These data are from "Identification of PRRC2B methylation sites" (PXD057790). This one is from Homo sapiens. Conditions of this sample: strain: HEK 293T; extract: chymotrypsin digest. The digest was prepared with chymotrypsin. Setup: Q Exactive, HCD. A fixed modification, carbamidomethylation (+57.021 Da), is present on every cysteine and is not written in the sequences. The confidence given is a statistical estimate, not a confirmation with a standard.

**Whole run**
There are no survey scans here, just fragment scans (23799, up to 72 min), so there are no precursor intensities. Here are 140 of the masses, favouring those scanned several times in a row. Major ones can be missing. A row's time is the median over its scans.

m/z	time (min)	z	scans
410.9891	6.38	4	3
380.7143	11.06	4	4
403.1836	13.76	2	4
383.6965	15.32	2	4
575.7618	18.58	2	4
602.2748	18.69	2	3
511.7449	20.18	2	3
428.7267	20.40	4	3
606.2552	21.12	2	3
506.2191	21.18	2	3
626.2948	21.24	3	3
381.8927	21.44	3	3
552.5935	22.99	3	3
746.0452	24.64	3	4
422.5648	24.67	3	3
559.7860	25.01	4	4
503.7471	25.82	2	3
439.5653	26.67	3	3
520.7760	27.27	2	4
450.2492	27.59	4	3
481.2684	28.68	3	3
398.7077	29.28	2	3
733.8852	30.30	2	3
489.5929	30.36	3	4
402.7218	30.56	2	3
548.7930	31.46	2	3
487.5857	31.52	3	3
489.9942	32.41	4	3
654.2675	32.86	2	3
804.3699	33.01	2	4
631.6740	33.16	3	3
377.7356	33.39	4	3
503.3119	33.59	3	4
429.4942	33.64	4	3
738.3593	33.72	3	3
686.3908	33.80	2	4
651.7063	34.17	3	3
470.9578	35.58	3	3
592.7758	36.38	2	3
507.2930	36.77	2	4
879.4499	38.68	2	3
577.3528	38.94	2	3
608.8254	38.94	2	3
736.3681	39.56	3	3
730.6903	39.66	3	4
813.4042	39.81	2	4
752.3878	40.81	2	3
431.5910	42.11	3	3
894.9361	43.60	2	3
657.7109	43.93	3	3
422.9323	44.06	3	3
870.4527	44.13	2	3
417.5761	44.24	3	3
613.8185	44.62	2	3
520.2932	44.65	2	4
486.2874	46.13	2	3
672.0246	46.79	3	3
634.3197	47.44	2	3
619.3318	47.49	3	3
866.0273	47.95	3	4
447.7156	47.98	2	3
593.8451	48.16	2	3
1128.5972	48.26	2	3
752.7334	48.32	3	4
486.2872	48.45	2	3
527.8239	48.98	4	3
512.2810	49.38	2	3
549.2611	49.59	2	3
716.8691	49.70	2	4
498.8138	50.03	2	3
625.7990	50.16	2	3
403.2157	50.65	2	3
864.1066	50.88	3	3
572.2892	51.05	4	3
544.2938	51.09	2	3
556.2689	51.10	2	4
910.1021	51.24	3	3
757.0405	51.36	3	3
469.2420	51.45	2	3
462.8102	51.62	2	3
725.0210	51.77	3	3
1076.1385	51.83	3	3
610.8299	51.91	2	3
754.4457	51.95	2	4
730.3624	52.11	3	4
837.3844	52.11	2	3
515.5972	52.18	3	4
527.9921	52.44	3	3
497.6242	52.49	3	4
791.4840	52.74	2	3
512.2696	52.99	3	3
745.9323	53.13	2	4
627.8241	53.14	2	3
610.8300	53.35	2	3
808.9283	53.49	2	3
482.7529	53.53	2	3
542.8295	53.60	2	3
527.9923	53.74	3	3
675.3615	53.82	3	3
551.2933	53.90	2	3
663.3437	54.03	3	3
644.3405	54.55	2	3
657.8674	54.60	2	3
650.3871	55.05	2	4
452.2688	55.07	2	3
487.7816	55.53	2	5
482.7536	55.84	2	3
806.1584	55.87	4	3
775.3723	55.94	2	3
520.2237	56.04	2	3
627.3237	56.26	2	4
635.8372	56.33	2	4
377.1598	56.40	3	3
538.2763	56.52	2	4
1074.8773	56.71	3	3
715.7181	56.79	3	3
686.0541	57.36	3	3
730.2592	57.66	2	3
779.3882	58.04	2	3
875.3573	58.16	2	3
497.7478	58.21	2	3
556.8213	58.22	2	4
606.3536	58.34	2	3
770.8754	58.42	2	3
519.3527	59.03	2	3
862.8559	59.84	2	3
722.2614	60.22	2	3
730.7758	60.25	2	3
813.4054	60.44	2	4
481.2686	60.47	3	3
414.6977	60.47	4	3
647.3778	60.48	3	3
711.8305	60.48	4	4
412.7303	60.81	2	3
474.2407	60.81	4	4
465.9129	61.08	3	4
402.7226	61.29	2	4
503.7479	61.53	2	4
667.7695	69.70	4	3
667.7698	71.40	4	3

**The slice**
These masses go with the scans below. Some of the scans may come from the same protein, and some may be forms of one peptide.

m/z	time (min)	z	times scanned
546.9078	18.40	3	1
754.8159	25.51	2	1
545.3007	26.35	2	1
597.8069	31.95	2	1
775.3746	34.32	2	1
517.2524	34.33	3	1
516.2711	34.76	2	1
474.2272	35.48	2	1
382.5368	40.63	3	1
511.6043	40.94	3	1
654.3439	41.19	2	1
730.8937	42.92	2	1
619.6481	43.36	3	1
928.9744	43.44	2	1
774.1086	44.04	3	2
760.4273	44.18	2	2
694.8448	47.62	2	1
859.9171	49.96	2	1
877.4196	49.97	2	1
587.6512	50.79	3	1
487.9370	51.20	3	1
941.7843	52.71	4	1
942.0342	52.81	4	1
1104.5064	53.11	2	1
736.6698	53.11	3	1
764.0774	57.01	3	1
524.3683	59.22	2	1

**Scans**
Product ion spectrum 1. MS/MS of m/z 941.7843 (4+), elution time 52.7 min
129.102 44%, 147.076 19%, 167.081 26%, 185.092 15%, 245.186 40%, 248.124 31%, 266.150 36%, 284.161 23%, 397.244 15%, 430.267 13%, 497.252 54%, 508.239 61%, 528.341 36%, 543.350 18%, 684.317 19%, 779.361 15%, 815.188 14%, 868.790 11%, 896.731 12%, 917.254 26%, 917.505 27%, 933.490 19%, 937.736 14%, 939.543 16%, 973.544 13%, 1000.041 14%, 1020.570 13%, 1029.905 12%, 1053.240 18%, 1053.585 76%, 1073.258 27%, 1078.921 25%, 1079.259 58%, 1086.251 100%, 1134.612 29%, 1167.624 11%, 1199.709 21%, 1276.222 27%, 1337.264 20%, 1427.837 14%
First choice: SLKTISTSDPAEVLVKNSQPIKTLPPATSTEPSVIL picked at isotope +2, probability 60%
Protein: Protein LYRIC (MTDH, Q86UE4), if the peptide is right
Explained peaks: 245.19 y2, 430.27 b4, 528.34 y5, 543.35 b5, 933.49 b9, 1000.04 b19++, 1078.92 b31+++, 1079.26 b31+++ isotope, 1276.22 b24++

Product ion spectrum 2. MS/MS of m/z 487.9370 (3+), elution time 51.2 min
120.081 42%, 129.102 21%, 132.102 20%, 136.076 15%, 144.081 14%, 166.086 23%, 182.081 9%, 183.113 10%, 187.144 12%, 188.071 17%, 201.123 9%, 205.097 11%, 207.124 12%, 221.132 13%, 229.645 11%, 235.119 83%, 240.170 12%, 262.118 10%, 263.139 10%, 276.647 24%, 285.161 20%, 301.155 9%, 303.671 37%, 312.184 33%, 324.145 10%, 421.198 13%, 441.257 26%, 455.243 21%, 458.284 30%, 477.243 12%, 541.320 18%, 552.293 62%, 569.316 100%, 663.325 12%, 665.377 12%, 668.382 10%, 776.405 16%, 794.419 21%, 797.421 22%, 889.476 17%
First choice: GRLNQVELPHWL, probability 99%
Protein: Phosphatidylserine decarboxylase proenzyme, mitochondrial (PISD, Q9UG56)
Explained peaks: 132.10 y1, 207.12 PH-CO internal, 221.13 b4++, 235.12 PH internal, 276.65 y4++, 285.16 b5++, 324.15 HW internal, 421.20 PHW internal, 441.26 b4, 455.24 y3, 477.24 ELPH internal, 541.32 a5, 552.29 y4, 569.32 b5, 665.38 y5, 668.38 b6, 776.41 y6-H2O, 794.42 y6, 797.42 b7

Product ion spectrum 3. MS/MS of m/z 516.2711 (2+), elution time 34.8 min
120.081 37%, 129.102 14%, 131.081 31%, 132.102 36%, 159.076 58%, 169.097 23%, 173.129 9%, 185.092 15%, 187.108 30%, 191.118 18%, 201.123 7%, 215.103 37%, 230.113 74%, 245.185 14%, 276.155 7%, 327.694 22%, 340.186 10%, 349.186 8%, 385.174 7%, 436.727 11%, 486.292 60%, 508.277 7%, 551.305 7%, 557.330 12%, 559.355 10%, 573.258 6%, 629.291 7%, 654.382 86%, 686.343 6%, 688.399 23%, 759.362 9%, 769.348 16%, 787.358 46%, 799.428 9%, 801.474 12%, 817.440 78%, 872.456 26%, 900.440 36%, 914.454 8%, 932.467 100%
First choice: VDEERASLL, probability 99%
Protein: Protein LYRIC (MTDH, Q86UE4)
Explained peaks: 131.08 AS-CO internal, 132.10 y1, 159.08 AS internal, 173.13 SL-CO internal, 187.11 a2, 201.12 SL internal, 215.10 b2, 245.19 y2, 385.17 b7-H2O++, 559.36 y5, 629.29 b5, 688.40 y6, 759.36 a7, 769.35 b7-H2O, 787.36 b7, 799.43 y7-H2O, 817.44 y7, 900.44 b8, 914.45 y8-H2O, 932.47 y8

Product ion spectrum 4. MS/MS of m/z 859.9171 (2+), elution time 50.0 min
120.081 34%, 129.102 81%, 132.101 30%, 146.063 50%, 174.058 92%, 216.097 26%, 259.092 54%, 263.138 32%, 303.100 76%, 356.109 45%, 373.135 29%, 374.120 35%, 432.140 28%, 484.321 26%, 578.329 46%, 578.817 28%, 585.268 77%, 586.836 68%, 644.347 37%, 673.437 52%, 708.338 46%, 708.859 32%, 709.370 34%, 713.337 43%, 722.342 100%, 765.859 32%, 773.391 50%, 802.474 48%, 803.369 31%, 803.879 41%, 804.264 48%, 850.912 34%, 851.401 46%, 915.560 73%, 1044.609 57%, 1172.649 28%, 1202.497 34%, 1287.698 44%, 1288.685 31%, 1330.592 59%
First choice: [+42.0106]-MEEDQELERKISGL, probability 99%
Protein: DNA-directed RNA polymerases I and III subunit RPAC2 (POLR1D, P0DPB6)
Explained peaks: 132.10 y1, 146.06 a1, 174.06 b1, 259.09 EE internal, 303.10 b2, 356.11 EED-H2O internal, 373.14 EDQ internal, 374.12 EED internal, 432.14 b3, 578.33 y10-NH3++, 586.84 y10++, 644.35 y11++, 673.44 y6, 708.86 y12++, 713.34 b11-H2O++, 722.34 b11++, 765.86 b12++, 773.39 y13++, 802.47 y7, 804.26 b6, 850.91 precursor-H2O++, 851.40 precursor-NH3++, 915.56 y8, 1044.61 y9, 1172.65 y10, 1202.50 b9, 1287.70 y11, 1330.59 b10

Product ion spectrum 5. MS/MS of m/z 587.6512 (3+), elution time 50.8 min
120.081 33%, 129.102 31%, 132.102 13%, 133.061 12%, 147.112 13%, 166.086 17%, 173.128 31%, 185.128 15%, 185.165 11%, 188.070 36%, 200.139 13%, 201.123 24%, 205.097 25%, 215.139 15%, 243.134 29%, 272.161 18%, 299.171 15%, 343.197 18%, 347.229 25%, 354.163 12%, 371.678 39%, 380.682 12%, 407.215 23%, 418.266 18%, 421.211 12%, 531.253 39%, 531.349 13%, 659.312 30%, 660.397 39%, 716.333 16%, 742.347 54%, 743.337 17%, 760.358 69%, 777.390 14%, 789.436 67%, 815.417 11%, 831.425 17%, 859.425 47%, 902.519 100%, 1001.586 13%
First choice: ARSTDQTVLEELASIK, probability 99%
Protein: Ran-binding protein 9 (RANBP9, Q96S59)
Explained peaks: 129.10 y1-H2O, 147.11 y1, 185.13 LA internal, 201.12 y4-NH3++, 215.14 LE-CO internal, 243.13 LE internal, 272.16 LAS internal, 347.23 y3, 371.68 b7-H2O++, 380.68 b7++, 418.27 y4, 421.21 b8-H2O++, 531.25 b5, 531.35 y5, 659.31 b6, 660.40 y6, 742.35 b7-H2O, 743.34 b7-NH3, 760.36 b7, 789.44 y7, 859.43 b8, 902.52 y8, 1001.59 y9

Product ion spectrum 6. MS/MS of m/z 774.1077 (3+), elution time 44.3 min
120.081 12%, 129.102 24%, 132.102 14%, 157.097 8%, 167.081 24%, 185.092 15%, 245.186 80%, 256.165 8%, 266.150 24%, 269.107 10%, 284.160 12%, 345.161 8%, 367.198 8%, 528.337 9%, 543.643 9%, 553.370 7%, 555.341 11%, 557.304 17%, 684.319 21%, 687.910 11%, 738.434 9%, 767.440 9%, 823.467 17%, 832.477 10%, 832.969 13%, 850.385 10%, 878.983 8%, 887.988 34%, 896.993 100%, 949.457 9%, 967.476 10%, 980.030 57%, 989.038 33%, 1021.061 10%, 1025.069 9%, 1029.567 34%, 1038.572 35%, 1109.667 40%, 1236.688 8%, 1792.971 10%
First choice: VKNSQPIKTLPPATSTEPSVIL, probability 90%
Protein: Protein LYRIC (MTDH, Q86UE4)
Explained peaks: 132.10 y1, 157.10 PS-CO internal, 167.08 PS-H2O internal, 185.09 PS internal, 245.19 y2, 266.15 PPA internal, 284.16 PSV internal, 367.20 PPAT internal, 528.34 y5, 553.37 PIKTL internal, 555.34 b10++, 557.30 b5, 687.91 b13++, 738.43 b14++, 767.44 b7, 823.47 b16-H2O++, 832.48 b16++, 887.99 b17-H2O++, 896.99 b17++, 980.03 b19-H2O++, 989.04 b19++, 1029.57 b20-H2O++, 1038.57 b20++, 1109.67 b10, 1792.97 b17

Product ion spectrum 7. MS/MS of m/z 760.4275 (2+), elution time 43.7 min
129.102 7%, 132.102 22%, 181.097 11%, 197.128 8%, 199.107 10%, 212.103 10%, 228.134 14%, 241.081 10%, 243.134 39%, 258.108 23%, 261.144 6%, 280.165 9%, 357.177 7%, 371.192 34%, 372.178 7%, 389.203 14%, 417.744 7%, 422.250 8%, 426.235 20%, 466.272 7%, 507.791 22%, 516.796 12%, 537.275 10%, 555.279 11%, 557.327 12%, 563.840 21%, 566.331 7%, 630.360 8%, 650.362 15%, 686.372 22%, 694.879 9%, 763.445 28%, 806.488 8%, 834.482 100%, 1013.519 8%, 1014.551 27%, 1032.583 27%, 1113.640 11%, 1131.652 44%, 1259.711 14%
First choice: KGHVDILAPTVQEL, probability 99%
Protein: ATP-dependent RNA helicase DDX1 (DDX1, Q92499)
Explained peaks: 132.10 y1, 181.10 PT-H2O internal, 199.11 PT internal, 228.13 VQ internal, 243.13 y2-H2O, 258.11 QE internal, 261.14 y2, 357.18 VQE internal, 371.19 y3-H2O, 372.18 y3-NH3, 389.20 y3, 417.74 b8++, 422.25 b4, 426.24 PTVQ internal, 466.27 b9++, 507.79 b10-H2O++, 516.80 b10++, 537.28 b5, 555.28 PTVQE internal, 557.33 b11-H2O++, 566.33 b11++, 630.36 b12++, 650.36 b6, 686.37 y6, 694.88 b13++, 763.45 b7, 806.49 a8, 834.48 b8, 1032.58 b10, 1113.64 b11-H2O, 1131.65 b11, 1259.71 b12

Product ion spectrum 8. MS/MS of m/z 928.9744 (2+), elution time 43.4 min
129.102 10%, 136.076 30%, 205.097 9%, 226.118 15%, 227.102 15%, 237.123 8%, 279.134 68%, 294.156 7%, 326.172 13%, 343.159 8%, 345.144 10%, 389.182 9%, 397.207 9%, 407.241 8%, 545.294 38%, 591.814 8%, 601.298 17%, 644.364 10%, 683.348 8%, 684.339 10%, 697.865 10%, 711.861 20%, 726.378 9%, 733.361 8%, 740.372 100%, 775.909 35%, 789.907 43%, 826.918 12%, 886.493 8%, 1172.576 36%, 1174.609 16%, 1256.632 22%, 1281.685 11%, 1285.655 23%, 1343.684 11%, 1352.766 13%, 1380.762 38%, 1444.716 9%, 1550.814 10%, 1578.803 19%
First choice: ICTDVAARGIDIHGVPY, probability 90%
Protein: ATP-dependent RNA helicase DDX1 (DDX1, Q92499)
Explained peaks: 136.08 immonium Y, 279.13 y2, 294.16 HGV internal, 407.24 IHGV internal, 711.86 b13++, 740.37 b14++, 789.91 b15++, 1172.58 b11, 1285.66 b12, 1550.81 a15, 1578.80 b15

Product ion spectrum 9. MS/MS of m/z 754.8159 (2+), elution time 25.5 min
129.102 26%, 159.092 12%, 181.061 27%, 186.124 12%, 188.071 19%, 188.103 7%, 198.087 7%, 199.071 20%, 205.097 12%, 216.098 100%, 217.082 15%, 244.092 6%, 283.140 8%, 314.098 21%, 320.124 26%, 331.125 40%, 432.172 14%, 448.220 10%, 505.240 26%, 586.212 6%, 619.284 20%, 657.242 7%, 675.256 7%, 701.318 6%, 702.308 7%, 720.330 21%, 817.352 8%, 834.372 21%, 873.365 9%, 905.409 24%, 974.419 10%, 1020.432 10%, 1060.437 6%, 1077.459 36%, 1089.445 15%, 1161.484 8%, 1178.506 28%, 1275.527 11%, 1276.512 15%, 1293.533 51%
First choice: SQDTGDANTNGKDW, probability 99%
Protein: Protein LYRIC (MTDH, Q86UE4)
Explained peaks: 159.09 immonium W, 186.12 GK internal, 188.10 a2, 198.09 b2-H2O, 199.07 b2-NH3, 205.10 y1, 216.10 b2, 217.08 DT internal, 244.09 QD internal, 314.10 b3-NH3, 320.12 y2, 331.13 b3, 432.17 b4, 448.22 y3, 505.24 y4, 586.21 b6-H2O, 619.28 y5, 657.24 b7-H2O, 675.26 b7, 720.33 y6, 817.35 y7-NH3, 834.37 y7, 905.41 y8, 1020.43 y9, 1060.44 y10-NH3, 1077.46 y10, 1161.48 y11-NH3, 1178.51 y11, 1275.53 y12-H2O, 1276.51 y12-NH3, 1293.53 y12

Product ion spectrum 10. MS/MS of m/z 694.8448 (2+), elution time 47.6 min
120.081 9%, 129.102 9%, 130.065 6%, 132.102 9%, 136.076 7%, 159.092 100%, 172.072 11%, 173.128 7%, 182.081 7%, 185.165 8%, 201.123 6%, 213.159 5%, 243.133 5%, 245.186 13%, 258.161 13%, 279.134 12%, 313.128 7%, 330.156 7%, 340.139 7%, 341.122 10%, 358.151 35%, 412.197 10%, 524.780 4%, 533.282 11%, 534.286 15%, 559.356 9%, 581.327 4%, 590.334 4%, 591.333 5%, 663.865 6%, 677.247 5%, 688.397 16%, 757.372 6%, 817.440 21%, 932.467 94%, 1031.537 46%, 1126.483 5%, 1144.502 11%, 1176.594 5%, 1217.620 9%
Against scan 3, this peptide measures about 357.15 Da heavier. The peaks in common include scan 3's y1, y2, y5, y6, y7 and y8. Shifted by that mass: that scan's b7 to 1144.50 (b10 here).
First choice: GNWVDEERASLL, probability 99%
Protein: Protein LYRIC (MTDH, Q86UE4)
Explained peaks: 132.10 y1, 159.09 immonium W, 172.07 b2, 173.13 SL-CO internal, 201.12 SL internal, 245.19 y2, 330.16 a3, 340.14 b3-H2O, 341.12 b3-NH3, 358.15 b3, 559.36 y5, 688.40 y6, 817.44 y7, 932.47 y8, 1031.54 y9, 1126.48 b10-H2O, 1144.50 b10, 1217.62 y10

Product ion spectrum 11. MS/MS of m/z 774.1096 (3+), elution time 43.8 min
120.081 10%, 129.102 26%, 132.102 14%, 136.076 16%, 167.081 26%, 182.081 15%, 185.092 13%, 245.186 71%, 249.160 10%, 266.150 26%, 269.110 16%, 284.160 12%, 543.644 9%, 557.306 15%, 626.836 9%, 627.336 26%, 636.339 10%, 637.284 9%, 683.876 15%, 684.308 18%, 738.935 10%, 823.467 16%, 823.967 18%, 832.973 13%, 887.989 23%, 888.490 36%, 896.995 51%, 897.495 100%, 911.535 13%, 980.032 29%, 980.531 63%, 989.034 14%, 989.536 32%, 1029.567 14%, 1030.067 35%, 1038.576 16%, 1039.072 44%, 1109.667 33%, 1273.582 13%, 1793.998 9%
Same precursor as scan 6 and at about the same time. The peaks in common include scan 6's b5, b10, b17++, b19++, b20++, y1 and y2.
First choice: VKNSQPIKTLPPATSTEPSVIL, probability 90%
Protein: Protein LYRIC (MTDH, Q86UE4)
Explained peaks: 132.10 y1, 167.08 PS-H2O internal, 185.09 PS internal, 245.19 y2, 266.15 PPA internal, 284.16 PSV internal, 557.31 b5, 823.47 b16-H2O++, 823.97 b16-NH3++, 887.99 b17-H2O++, 888.49 b17-H2O++ isotope, 897.00 b17++, 897.50 b17++ isotope, 980.03 b19-H2O++, 980.53 b19-NH3++, 989.03 b19++, 989.54 b19++ isotope, 1029.57 b20-H2O++, 1030.07 b20-NH3++, 1038.58 b20++, 1109.67 b10

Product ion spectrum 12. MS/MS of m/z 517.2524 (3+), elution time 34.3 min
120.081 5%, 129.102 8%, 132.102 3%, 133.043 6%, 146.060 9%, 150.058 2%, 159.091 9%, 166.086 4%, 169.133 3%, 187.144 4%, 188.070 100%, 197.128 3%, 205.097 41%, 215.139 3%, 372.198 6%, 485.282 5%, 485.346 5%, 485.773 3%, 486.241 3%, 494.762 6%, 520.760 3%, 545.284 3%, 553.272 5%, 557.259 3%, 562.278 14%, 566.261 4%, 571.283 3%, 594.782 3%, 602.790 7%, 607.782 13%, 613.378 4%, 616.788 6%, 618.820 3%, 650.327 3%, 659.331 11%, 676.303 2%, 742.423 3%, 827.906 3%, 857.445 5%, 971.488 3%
First choice: NTRLKEDGGCTIW, probability 99%
Protein: ATP-dependent RNA helicase DDX1 (DDX1, Q92499)
Explained peaks: 133.04 immonium C(cam), 159.09 immonium W, 205.10 y1, 372.20 b3, 485.28 b4, 557.26 b10-H2O++, 566.26 b10++, 607.78 b11-H2O++, 613.38 b5, 616.79 b11++, 742.42 b6, 857.45 b7, 971.49 b9

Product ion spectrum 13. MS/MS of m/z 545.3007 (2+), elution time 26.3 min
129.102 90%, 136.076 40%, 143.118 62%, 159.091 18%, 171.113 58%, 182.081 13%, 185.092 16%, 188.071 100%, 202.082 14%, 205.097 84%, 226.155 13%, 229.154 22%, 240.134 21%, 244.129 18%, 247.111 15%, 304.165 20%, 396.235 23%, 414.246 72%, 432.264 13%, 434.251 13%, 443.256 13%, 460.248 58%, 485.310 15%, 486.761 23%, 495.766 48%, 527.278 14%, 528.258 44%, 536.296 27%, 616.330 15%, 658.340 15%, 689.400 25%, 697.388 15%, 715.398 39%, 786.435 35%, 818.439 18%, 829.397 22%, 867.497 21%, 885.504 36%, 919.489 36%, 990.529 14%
First choice: VATEKEKVW, probability 99%
Protein: ATP-dependent RNA helicase DDX1 (DDX1, Q92499)
Explained peaks: 143.12 a2, 159.09 immonium W, 171.11 b2, 205.10 y1, 304.17 y2, 432.26 y3, 434.25 b8-H2O++, 443.26 b8++, 460.25 y7++, 485.31 KEKV internal, 486.76 y8-H2O++, 495.77 y8++, 536.30 precursor-H2O++, 658.34 b6, 689.40 y5, 786.44 b7, 818.44 y6, 867.50 b8-H2O, 885.50 b8, 919.49 y7, 990.53 y8

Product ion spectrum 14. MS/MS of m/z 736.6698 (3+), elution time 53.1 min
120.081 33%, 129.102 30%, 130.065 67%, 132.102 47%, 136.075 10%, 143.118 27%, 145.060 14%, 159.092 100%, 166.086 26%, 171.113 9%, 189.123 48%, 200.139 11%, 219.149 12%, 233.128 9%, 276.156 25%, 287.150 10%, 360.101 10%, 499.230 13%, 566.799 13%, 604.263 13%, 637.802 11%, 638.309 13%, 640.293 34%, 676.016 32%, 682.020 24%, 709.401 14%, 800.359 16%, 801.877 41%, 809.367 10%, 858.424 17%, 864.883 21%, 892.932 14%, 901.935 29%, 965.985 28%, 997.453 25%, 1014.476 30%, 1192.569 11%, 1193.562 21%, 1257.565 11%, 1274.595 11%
First choice: QWDVSRNQPYIDDEWSGL, probability 90%
Protein: Protein LYRIC (MTDH, Q86UE4)
Explained peaks: 132.10 y1, 136.08 immonium Y, 145.06 SG internal, 159.09 immonium W, 171.11 y2-H2O, 189.12 y2, 276.16 y3, 287.15 a2, 360.10 DDE internal, 499.23 b8-NH3++, 604.26 PYIDD internal, 637.80 b10++, 638.31 b10++ isotope, 800.36 b13-H2O++, 809.37 b13++, 864.88 b14-H2O++, 997.45 b8-NH3, 1014.48 b8, 1257.57 b10-NH3, 1274.60 b10

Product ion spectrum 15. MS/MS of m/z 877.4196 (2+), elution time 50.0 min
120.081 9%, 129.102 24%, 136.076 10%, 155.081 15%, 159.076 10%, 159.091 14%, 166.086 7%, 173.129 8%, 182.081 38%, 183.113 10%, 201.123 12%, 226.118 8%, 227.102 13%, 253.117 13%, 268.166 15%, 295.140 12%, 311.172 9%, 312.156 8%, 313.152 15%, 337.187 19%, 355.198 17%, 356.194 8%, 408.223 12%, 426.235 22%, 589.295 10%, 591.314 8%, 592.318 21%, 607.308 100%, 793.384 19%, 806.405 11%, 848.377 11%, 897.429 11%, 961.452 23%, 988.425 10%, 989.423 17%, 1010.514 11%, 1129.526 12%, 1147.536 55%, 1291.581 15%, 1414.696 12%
First choice: NKSSATSGDIWPGLSAY, probability 90%
Protein: Bcl-2-associated transcription factor 1 (BCLAF1, Q9NYF8)
Explained peaks: 136.08 immonium Y, 155.08 PG internal, 159.08 SA internal, 159.09 immonium W, 173.13 LS-CO internal, 182.08 y1, 183.11 LS-H2O internal, 201.12 LS internal, 226.12 b2-NH3, 253.12 y2, 268.17 PGL internal, 313.15 b3-NH3, 355.20 PGLS internal, 426.24 PGLSA internal, 589.30 b6, 607.31 y6, 793.38 y7, 848.38 b9, 961.45 b10, 1129.53 b11-H2O, 1147.54 b11, 1414.70 b14

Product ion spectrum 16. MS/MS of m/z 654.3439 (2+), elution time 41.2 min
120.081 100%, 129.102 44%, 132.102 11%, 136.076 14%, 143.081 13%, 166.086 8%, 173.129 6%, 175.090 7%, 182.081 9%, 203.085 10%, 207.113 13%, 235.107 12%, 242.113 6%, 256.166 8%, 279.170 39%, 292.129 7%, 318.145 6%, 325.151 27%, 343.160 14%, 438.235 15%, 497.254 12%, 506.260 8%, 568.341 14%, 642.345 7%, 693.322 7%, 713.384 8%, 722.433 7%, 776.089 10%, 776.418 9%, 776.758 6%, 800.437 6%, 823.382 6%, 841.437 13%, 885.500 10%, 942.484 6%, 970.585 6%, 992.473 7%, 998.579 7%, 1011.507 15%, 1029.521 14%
First choice: AALEKEAQTSFL, probability 99%
Protein: ATP-dependent RNA helicase DDX1 (DDX1, Q92499)
Explained peaks: 120.08 immonium F, 132.10 y1, 143.08 b2, 207.11 SF-CO internal, 235.11 SF internal, 256.17 b3, 279.17 y2, 506.26 b10-H2O++, 642.35 b6, 713.38 b7, 841.44 b8, 942.48 b9, 1011.51 b10-H2O, 1029.52 b10

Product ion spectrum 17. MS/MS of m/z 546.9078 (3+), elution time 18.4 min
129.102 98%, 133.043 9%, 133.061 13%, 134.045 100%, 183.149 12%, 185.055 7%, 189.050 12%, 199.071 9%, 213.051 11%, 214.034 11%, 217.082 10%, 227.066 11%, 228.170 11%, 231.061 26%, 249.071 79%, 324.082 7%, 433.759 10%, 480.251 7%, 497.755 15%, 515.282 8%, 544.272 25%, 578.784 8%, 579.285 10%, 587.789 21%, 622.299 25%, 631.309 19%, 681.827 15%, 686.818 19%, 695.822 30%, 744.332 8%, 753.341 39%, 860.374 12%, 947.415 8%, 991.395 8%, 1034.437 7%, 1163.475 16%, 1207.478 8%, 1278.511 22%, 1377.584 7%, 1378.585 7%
First choice: KVATDERSAESSEDD, probability 99%
Protein: Uncharacterized protein NKAPD1 (NKAPD1, Q6ZUT1)
Explained peaks: 134.05 y1, 199.07 TD-H2O internal, 217.08 TD internal, 228.17 b2, 231.06 y2-H2O, 249.07 y2, 515.28 b5, 544.27 b10++, 578.78 b11-H2O++, 579.29 b11-H2O++ isotope, 587.79 b11++, 622.30 b12-H2O++, 631.31 b12++, 686.82 b13-H2O++, 695.82 b13++, 744.33 b14-H2O++, 753.34 b14++

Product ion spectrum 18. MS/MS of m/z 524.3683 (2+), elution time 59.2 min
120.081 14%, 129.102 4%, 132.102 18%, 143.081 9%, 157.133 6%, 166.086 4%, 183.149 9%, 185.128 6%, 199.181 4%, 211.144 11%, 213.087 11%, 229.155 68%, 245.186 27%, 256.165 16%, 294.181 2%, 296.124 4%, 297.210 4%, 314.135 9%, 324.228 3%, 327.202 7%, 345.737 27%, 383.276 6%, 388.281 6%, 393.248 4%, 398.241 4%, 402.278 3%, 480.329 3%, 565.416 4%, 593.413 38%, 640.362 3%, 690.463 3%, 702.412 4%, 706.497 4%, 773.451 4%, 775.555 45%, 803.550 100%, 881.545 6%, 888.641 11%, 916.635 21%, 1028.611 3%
First choice: LLRPLPILL, probability 98%
Protein: Phosphatidylserine decarboxylase proenzyme, mitochondrial (PISD, Q9UG56)
Explained peaks: 132.10 y1, 183.15 PL-CO internal, 199.18 a2, 211.14 PL internal, 245.19 y2, 297.21 b5++, 324.23 LPI internal, 345.74 b6++, 383.28 b3, 402.28 b7++, 480.33 b4, 565.42 a5, 593.41 b5, 690.46 b6, 775.56 a7, 803.55 b7, 888.64 a8, 916.64 b8
Likely co-fragmented peptide: AALAALEKLFPDTPL/3 at m/z 523.97, with 143.08 b2, 229.16 y2, 256.17 b3, 327.20 b4, 398.24 b5, 640.36 b7, 881.55 b9, 1028.61 b10

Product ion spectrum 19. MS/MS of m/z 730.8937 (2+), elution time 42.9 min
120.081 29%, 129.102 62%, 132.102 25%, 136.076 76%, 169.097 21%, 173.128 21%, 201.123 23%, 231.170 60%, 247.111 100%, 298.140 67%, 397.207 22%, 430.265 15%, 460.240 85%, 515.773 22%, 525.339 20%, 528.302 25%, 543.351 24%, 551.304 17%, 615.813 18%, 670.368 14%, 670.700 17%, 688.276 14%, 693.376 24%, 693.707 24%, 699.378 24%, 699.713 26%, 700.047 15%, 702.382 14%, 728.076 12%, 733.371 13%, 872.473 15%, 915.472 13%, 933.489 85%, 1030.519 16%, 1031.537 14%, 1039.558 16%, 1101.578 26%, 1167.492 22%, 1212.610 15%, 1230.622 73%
First choice: SLKTISTSDPAEVL, probability 99%
Protein: Protein LYRIC (MTDH, Q86UE4)
Explained peaks: 132.10 y1, 169.10 PA internal, 173.13 a2, 201.12 b2, 231.17 y2, 298.14 PAE internal, 397.21 PAEV internal, 430.27 b4, 515.77 b10++, 525.34 b5-H2O, 528.30 y5, 543.35 b5, 615.81 b12++, 915.47 b9-H2O, 933.49 b9, 1101.58 b11, 1212.61 b12-H2O, 1230.62 b12

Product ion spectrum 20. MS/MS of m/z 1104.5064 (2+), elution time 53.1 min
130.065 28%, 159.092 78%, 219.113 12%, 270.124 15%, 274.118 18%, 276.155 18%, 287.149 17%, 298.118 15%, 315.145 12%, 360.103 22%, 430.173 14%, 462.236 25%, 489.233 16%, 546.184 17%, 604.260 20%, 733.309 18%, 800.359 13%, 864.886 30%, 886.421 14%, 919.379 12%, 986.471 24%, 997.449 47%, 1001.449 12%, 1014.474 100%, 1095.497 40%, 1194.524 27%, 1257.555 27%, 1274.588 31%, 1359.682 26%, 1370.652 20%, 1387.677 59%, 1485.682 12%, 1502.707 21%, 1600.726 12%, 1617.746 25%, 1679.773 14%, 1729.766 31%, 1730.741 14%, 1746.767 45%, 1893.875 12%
Same neutral mass as scan 14, at another charge and at about the same time. Recurring here: scan 14's b8, b10 and y3.
First choice: QWDVSRNQPYIDDEWSGL, probability 99%
Protein: Protein LYRIC (MTDH, Q86UE4)
Explained peaks: 159.09 immonium W, 274.12 WS internal, 276.16 y3, 287.15 a2, 298.12 b2-NH3, 315.15 b2, 360.10 DDE internal, 430.17 b3, 462.24 y4, 489.23 PYID internal, 546.18 DDEW internal, 604.26 PYIDD internal, 733.31 PYIDDE internal, 800.36 b13-H2O++, 864.89 b14-H2O++, 886.42 b7, 997.45 b8-NH3, 1001.45 b16-H2O++, 1014.47 b8, 1095.50 precursor-H2O++, 1194.52 y10, 1257.56 b10-NH3, 1274.59 b10, 1359.68 a11, 1370.65 b11-NH3, 1387.68 b11, 1485.68 b12-NH3, 1502.71 b12, 1600.73 b13-NH3, 1617.75 b13, 1679.77 y14, 1729.77 b14-NH3, 1746.77 b14, 1893.88 y16

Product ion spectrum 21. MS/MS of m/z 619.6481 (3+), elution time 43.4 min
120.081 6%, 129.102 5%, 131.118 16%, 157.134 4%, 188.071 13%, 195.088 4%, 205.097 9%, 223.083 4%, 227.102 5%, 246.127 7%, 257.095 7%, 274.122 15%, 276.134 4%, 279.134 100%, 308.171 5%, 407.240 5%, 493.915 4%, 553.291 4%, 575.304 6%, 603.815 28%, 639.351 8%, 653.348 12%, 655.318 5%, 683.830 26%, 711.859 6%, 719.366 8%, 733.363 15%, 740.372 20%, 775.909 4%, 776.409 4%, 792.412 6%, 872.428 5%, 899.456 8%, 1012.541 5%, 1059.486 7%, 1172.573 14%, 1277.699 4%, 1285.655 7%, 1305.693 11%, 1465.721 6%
Same neutral mass as scan 8, at another charge and at about the same time. The peaks in common include that scan's b11, b12, b13++, b14++ and y2.
First choice: ICTDVAARGIDIHGVPY, probability 90%
Protein: ATP-dependent RNA helicase DDX1 (DDX1, Q92499)
Explained peaks: 195.09 HG internal, 246.13 a2, 274.12 b2, 279.13 y2, 308.17 IHG internal, 407.24 IHGV internal, 711.86 b13++, 740.37 b14++, 792.41 y15++, 872.43 y16++, 1172.57 b11, 1285.66 b12

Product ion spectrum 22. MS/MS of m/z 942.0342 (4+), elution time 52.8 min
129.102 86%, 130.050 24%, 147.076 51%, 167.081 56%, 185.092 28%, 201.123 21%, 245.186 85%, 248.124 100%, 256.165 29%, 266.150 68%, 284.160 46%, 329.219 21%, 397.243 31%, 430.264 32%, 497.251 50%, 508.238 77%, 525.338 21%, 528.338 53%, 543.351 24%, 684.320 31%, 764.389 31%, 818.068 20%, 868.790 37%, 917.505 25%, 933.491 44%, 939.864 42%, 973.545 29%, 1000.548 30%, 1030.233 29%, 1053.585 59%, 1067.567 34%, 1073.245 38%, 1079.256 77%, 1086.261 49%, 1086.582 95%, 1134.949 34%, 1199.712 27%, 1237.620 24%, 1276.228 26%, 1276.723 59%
First choice: SLKTISTSDPAEVLVKNSQPIKTLPPATSTEPSVIL picked at isotope +3, probability 50%; or SLKTISTSDPAEVLVKN[+0.9840]SQPIKTLPPATSTEPSVIL picked at isotope +2, probability 5%
Protein: Protein LYRIC (MTDH, Q86UE4), if the peptide is right
Explained peaks for the first candidate: 201.12 b2, 245.19 y2, 329.22 b3, 430.26 b4, 525.34 b5-H2O, 528.34 y5, 543.35 b5, 933.49 b9, 1276.23 b24++, 1276.72 b24++ isotope

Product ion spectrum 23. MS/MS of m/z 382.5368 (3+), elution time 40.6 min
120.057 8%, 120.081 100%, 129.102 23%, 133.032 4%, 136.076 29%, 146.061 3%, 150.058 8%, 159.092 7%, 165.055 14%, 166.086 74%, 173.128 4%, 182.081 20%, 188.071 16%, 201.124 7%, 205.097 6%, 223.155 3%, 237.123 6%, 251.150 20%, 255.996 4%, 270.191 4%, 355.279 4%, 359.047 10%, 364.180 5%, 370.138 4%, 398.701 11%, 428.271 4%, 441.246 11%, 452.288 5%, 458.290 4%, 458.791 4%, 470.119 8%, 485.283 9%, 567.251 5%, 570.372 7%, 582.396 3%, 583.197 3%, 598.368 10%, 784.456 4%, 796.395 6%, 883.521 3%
First choice: TKN[+0.9840]GHSLGIAF, probability 55%
Protein: Ran-binding protein 9 (RANBP9, Q96S59) (or a close relative), if the peptide is right
Explained peaks: 120.08 immonium F, 166.09 y1, 173.13 SL-CO internal, 201.12 SL internal, 237.12 y2, 398.70 b8++, 796.40 b8

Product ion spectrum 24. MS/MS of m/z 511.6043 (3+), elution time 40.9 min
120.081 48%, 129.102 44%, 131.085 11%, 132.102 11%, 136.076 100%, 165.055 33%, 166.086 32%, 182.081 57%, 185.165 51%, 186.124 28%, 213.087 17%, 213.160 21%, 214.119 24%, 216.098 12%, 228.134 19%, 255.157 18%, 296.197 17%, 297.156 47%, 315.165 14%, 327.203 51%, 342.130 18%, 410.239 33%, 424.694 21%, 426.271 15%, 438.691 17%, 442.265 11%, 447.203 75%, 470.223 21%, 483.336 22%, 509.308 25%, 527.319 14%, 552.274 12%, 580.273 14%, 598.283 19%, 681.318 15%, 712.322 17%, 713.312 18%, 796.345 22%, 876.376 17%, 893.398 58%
First choice: VINVTLPDEKQNY, probability 99%
Protein: ATP-dependent RNA helicase DDX1 (DDX1, Q92499)
Explained peaks: 136.08 immonium Y, 182.08 y1, 185.17 a2, 186.12 NV-CO internal, 213.09 PD internal, 213.16 b2, 214.12 NV internal, 228.13 IN internal, 297.16 NVT-H2O internal, 315.17 NVT internal, 327.20 b3, 342.13 PDE internal, 426.27 b4, 438.69 y7-NH3++, 447.20 y7++, 470.22 PDEK internal, 509.31 b5-H2O, 527.32 b5, 552.27 y4, 598.28 PDEKQ internal, 681.32 y5, 712.32 PDEKQN internal, 796.35 y6, 876.38 y7-NH3, 893.40 y7

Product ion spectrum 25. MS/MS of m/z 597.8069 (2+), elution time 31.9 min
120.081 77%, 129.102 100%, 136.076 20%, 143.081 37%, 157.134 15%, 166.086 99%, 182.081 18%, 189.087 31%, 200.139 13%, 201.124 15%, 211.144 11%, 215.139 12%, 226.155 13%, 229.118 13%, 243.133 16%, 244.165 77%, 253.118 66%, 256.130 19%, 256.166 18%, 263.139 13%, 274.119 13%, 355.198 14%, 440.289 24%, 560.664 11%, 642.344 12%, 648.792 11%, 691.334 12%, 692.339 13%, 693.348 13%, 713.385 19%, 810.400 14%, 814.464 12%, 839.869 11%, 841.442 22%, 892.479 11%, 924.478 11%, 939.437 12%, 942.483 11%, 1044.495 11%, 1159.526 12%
Against scan 16, this peptide measures about 113.07 Da lighter. Recurring here: scan 16's b2, b3, b6, b7, b8 and b9.
First choice: AALEKEAQTSF, probability 90%
Protein: ATP-dependent RNA helicase DDX1 (DDX1, Q92499)
Explained peaks: 120.08 immonium F, 143.08 b2, 166.09 y1, 189.09 TS internal, 215.14 LE-CO internal, 243.13 LE internal, 253.12 y2, 256.17 b3, 642.34 b6, 713.39 b7, 810.40 y7, 841.44 b8, 924.48 b9-H2O, 939.44 y8, 942.48 b9

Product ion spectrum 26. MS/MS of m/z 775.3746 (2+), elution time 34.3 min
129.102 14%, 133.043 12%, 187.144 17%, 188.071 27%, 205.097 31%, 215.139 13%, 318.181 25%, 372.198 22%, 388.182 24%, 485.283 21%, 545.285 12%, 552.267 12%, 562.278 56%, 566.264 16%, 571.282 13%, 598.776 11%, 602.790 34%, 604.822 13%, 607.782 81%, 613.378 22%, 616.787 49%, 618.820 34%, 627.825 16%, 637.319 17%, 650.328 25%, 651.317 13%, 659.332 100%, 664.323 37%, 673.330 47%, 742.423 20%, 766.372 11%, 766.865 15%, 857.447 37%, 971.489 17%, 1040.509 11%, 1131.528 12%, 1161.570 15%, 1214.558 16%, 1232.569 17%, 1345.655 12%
The same neutral mass as scan 12, in a different charge state and at about the same time. Recurring here: scan 12's b4, b5, b6, b7, b9, b10++, b11++ and y1.
First choice: NTRLKEDGGCTIW, probability 99%
Protein: ATP-dependent RNA helicase DDX1 (DDX1, Q92499)
Explained peaks: 133.04 immonium C(cam), 187.14 TI-CO internal, 205.10 y1, 215.14 TI internal, 318.18 y2, 372.20 b3, 485.28 b4, 566.26 b10++, 607.78 b11-H2O++, 613.38 b5, 616.79 b11++, 664.32 b12-H2O++, 673.33 b12++, 742.42 b6, 766.37 precursor-H2O++, 766.87 precursor-NH3++, 857.45 b7, 971.49 b9, 1131.53 b10, 1214.56 b11-H2O, 1232.57 b11, 1345.66 b12

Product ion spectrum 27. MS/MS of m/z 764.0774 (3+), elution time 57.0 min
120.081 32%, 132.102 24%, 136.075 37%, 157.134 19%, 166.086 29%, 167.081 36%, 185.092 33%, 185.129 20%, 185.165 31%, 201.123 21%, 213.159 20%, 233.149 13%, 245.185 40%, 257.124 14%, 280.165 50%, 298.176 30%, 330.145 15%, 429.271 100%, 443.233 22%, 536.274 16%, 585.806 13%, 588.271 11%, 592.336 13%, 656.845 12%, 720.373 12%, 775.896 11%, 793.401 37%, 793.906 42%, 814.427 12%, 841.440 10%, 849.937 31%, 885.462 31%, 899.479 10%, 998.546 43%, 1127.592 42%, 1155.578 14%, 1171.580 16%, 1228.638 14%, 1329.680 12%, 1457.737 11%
First choice: VLAGRMGEAIETTQQLYPSLL, probability 99%
Protein: Ran-binding protein 9 (RANBP9, Q96S59)
Explained peaks: 132.10 y1, 136.08 immonium Y, 157.13 LA-CO internal, 167.08 PS-H2O internal, 185.09 PS internal, 185.13 LA internal, 185.17 a2, 201.12 SL internal, 213.16 b2, 245.19 y2, 257.12 QQ internal, 280.17 PSL-H2O internal, 298.18 PSL internal, 429.27 y4, 443.23 b9++, 592.34 y5, 720.37 b14-H2O++, 793.40 b15++, 793.91 b15++ isotope, 814.43 b8, 841.44 b16-NH3++, 849.94 b16++, 885.46 b9, 998.55 b10, 1127.59 b11, 1228.64 b12, 1329.68 b13, 1457.74 b14

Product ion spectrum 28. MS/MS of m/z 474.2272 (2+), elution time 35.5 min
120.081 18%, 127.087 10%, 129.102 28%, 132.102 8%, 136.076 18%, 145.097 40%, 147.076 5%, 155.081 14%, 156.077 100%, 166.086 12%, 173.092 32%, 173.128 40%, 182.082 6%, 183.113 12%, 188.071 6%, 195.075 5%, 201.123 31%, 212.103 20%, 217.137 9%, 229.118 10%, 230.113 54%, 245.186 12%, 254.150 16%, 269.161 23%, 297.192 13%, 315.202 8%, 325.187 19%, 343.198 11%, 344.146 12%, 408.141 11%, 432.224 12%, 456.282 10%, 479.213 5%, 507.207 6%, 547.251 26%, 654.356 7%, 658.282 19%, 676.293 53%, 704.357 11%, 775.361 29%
First choice: ATVEDYLH, probability 99%
Protein: Ran-binding protein 9 (RANBP9, Q96S59)
Explained peaks: 136.08 immonium Y, 145.10 a2, 155.08 b2-H2O, 156.08 y1, 173.09 b2, 173.13 TV-CO internal, 183.11 TV-H2O internal, 201.12 TV internal, 229.12 VE internal, 254.15 b3-H2O, 269.16 y2, 344.15 VED internal, 408.14 EDY internal, 432.22 y3, 507.21 VEDY internal, 547.25 y4, 658.28 y5-H2O, 676.29 y5, 775.36 y6

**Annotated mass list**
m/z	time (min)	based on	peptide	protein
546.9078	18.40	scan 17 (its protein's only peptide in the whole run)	KVATDERSAESSEDD	NKAPD1 (rests on one peptide)
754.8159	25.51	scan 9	SQDTGDANTNGKDW	MTDH
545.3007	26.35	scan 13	VATEKEKVW	DDX1
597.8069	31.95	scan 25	AALEKEAQTSF	DDX1
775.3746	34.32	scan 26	NTRLKEDGGCTIW	DDX1
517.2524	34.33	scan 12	NTRLKEDGGCTIW	DDX1
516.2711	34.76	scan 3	VDEERASLL	MTDH
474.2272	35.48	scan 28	ATVEDYLH	RANBP9
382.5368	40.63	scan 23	TKN[+0.9840]GHSLGIAF (uncertain)	RANBP9 (or a close relative), if the peptide is right
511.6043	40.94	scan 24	VINVTLPDEKQNY	DDX1
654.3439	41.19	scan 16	AALEKEAQTSFL	DDX1
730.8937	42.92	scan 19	SLKTISTSDPAEVL	MTDH
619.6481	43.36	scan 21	ICTDVAARGIDIHGVPY	DDX1
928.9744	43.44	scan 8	ICTDVAARGIDIHGVPY	DDX1
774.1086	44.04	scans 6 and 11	VKNSQPIKTLPPATSTEPSVIL	MTDH
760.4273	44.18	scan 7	KGHVDILAPTVQEL	DDX1
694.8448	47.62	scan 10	GNWVDEERASLL	MTDH
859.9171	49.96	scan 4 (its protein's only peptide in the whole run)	[+42.0106]-MEEDQELERKISGL	POLR1D (rests on one peptide)
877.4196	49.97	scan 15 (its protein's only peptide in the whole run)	NKSSATSGDIWPGLSAY	BCLAF1 (rests on one peptide)
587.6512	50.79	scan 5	ARSTDQTVLEELASIK	RANBP9
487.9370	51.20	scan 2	GRLNQVELPHWL	PISD
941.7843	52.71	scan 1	SLKTISTSDPAEVLVKNSQPIKTLPPATSTEPSVIL picked at isotope +2 (uncertain)	MTDH, if the peptide is right
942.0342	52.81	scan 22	SLKTISTSDPAEVLVKNSQPIKTLPPATSTEPSVIL picked at isotope +3 (uncertain)	MTDH, if the peptide is right
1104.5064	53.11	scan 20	QWDVSRNQPYIDDEWSGL	MTDH
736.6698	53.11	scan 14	QWDVSRNQPYIDDEWSGL	MTDH
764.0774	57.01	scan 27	VLAGRMGEAIETTQQLYPSLL	RANBP9
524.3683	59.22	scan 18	LLRPLPILL	PISD

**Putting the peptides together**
- Scans 2 and 18: 2 peptides of Phosphatidylserine decarboxylase proenzyme, mitochondrial (PISD, Q9UG56). These scans cover residues 63-71 and 124-135 of its 409 residues.
- Scans 3, 6, 9, 10, 11, 14, 19 and 20: 6 peptides of Protein LYRIC (MTDH, Q86UE4). These scans cover residues 323-336, 365-382, 402-413 and 489-524 of its 582 residues. Scans 1 and 22 may belong here too.
- Scans 5, 27 and 28: 3 peptides of Ran-binding protein 9 (RANBP9, Q96S59). These scans cover residues 390-405, 414-434 and 722-729 of its 729 residues. Scan 23 may belong here too.
- Scans 7, 8, 12, 13, 16, 21, 24, 25 and 26: 7 peptides of ATP-dependent RNA helicase DDX1 (DDX1, Q92499). These scans cover residues 570-599, 619-627, 640-652 and 702-727 of its 740 residues.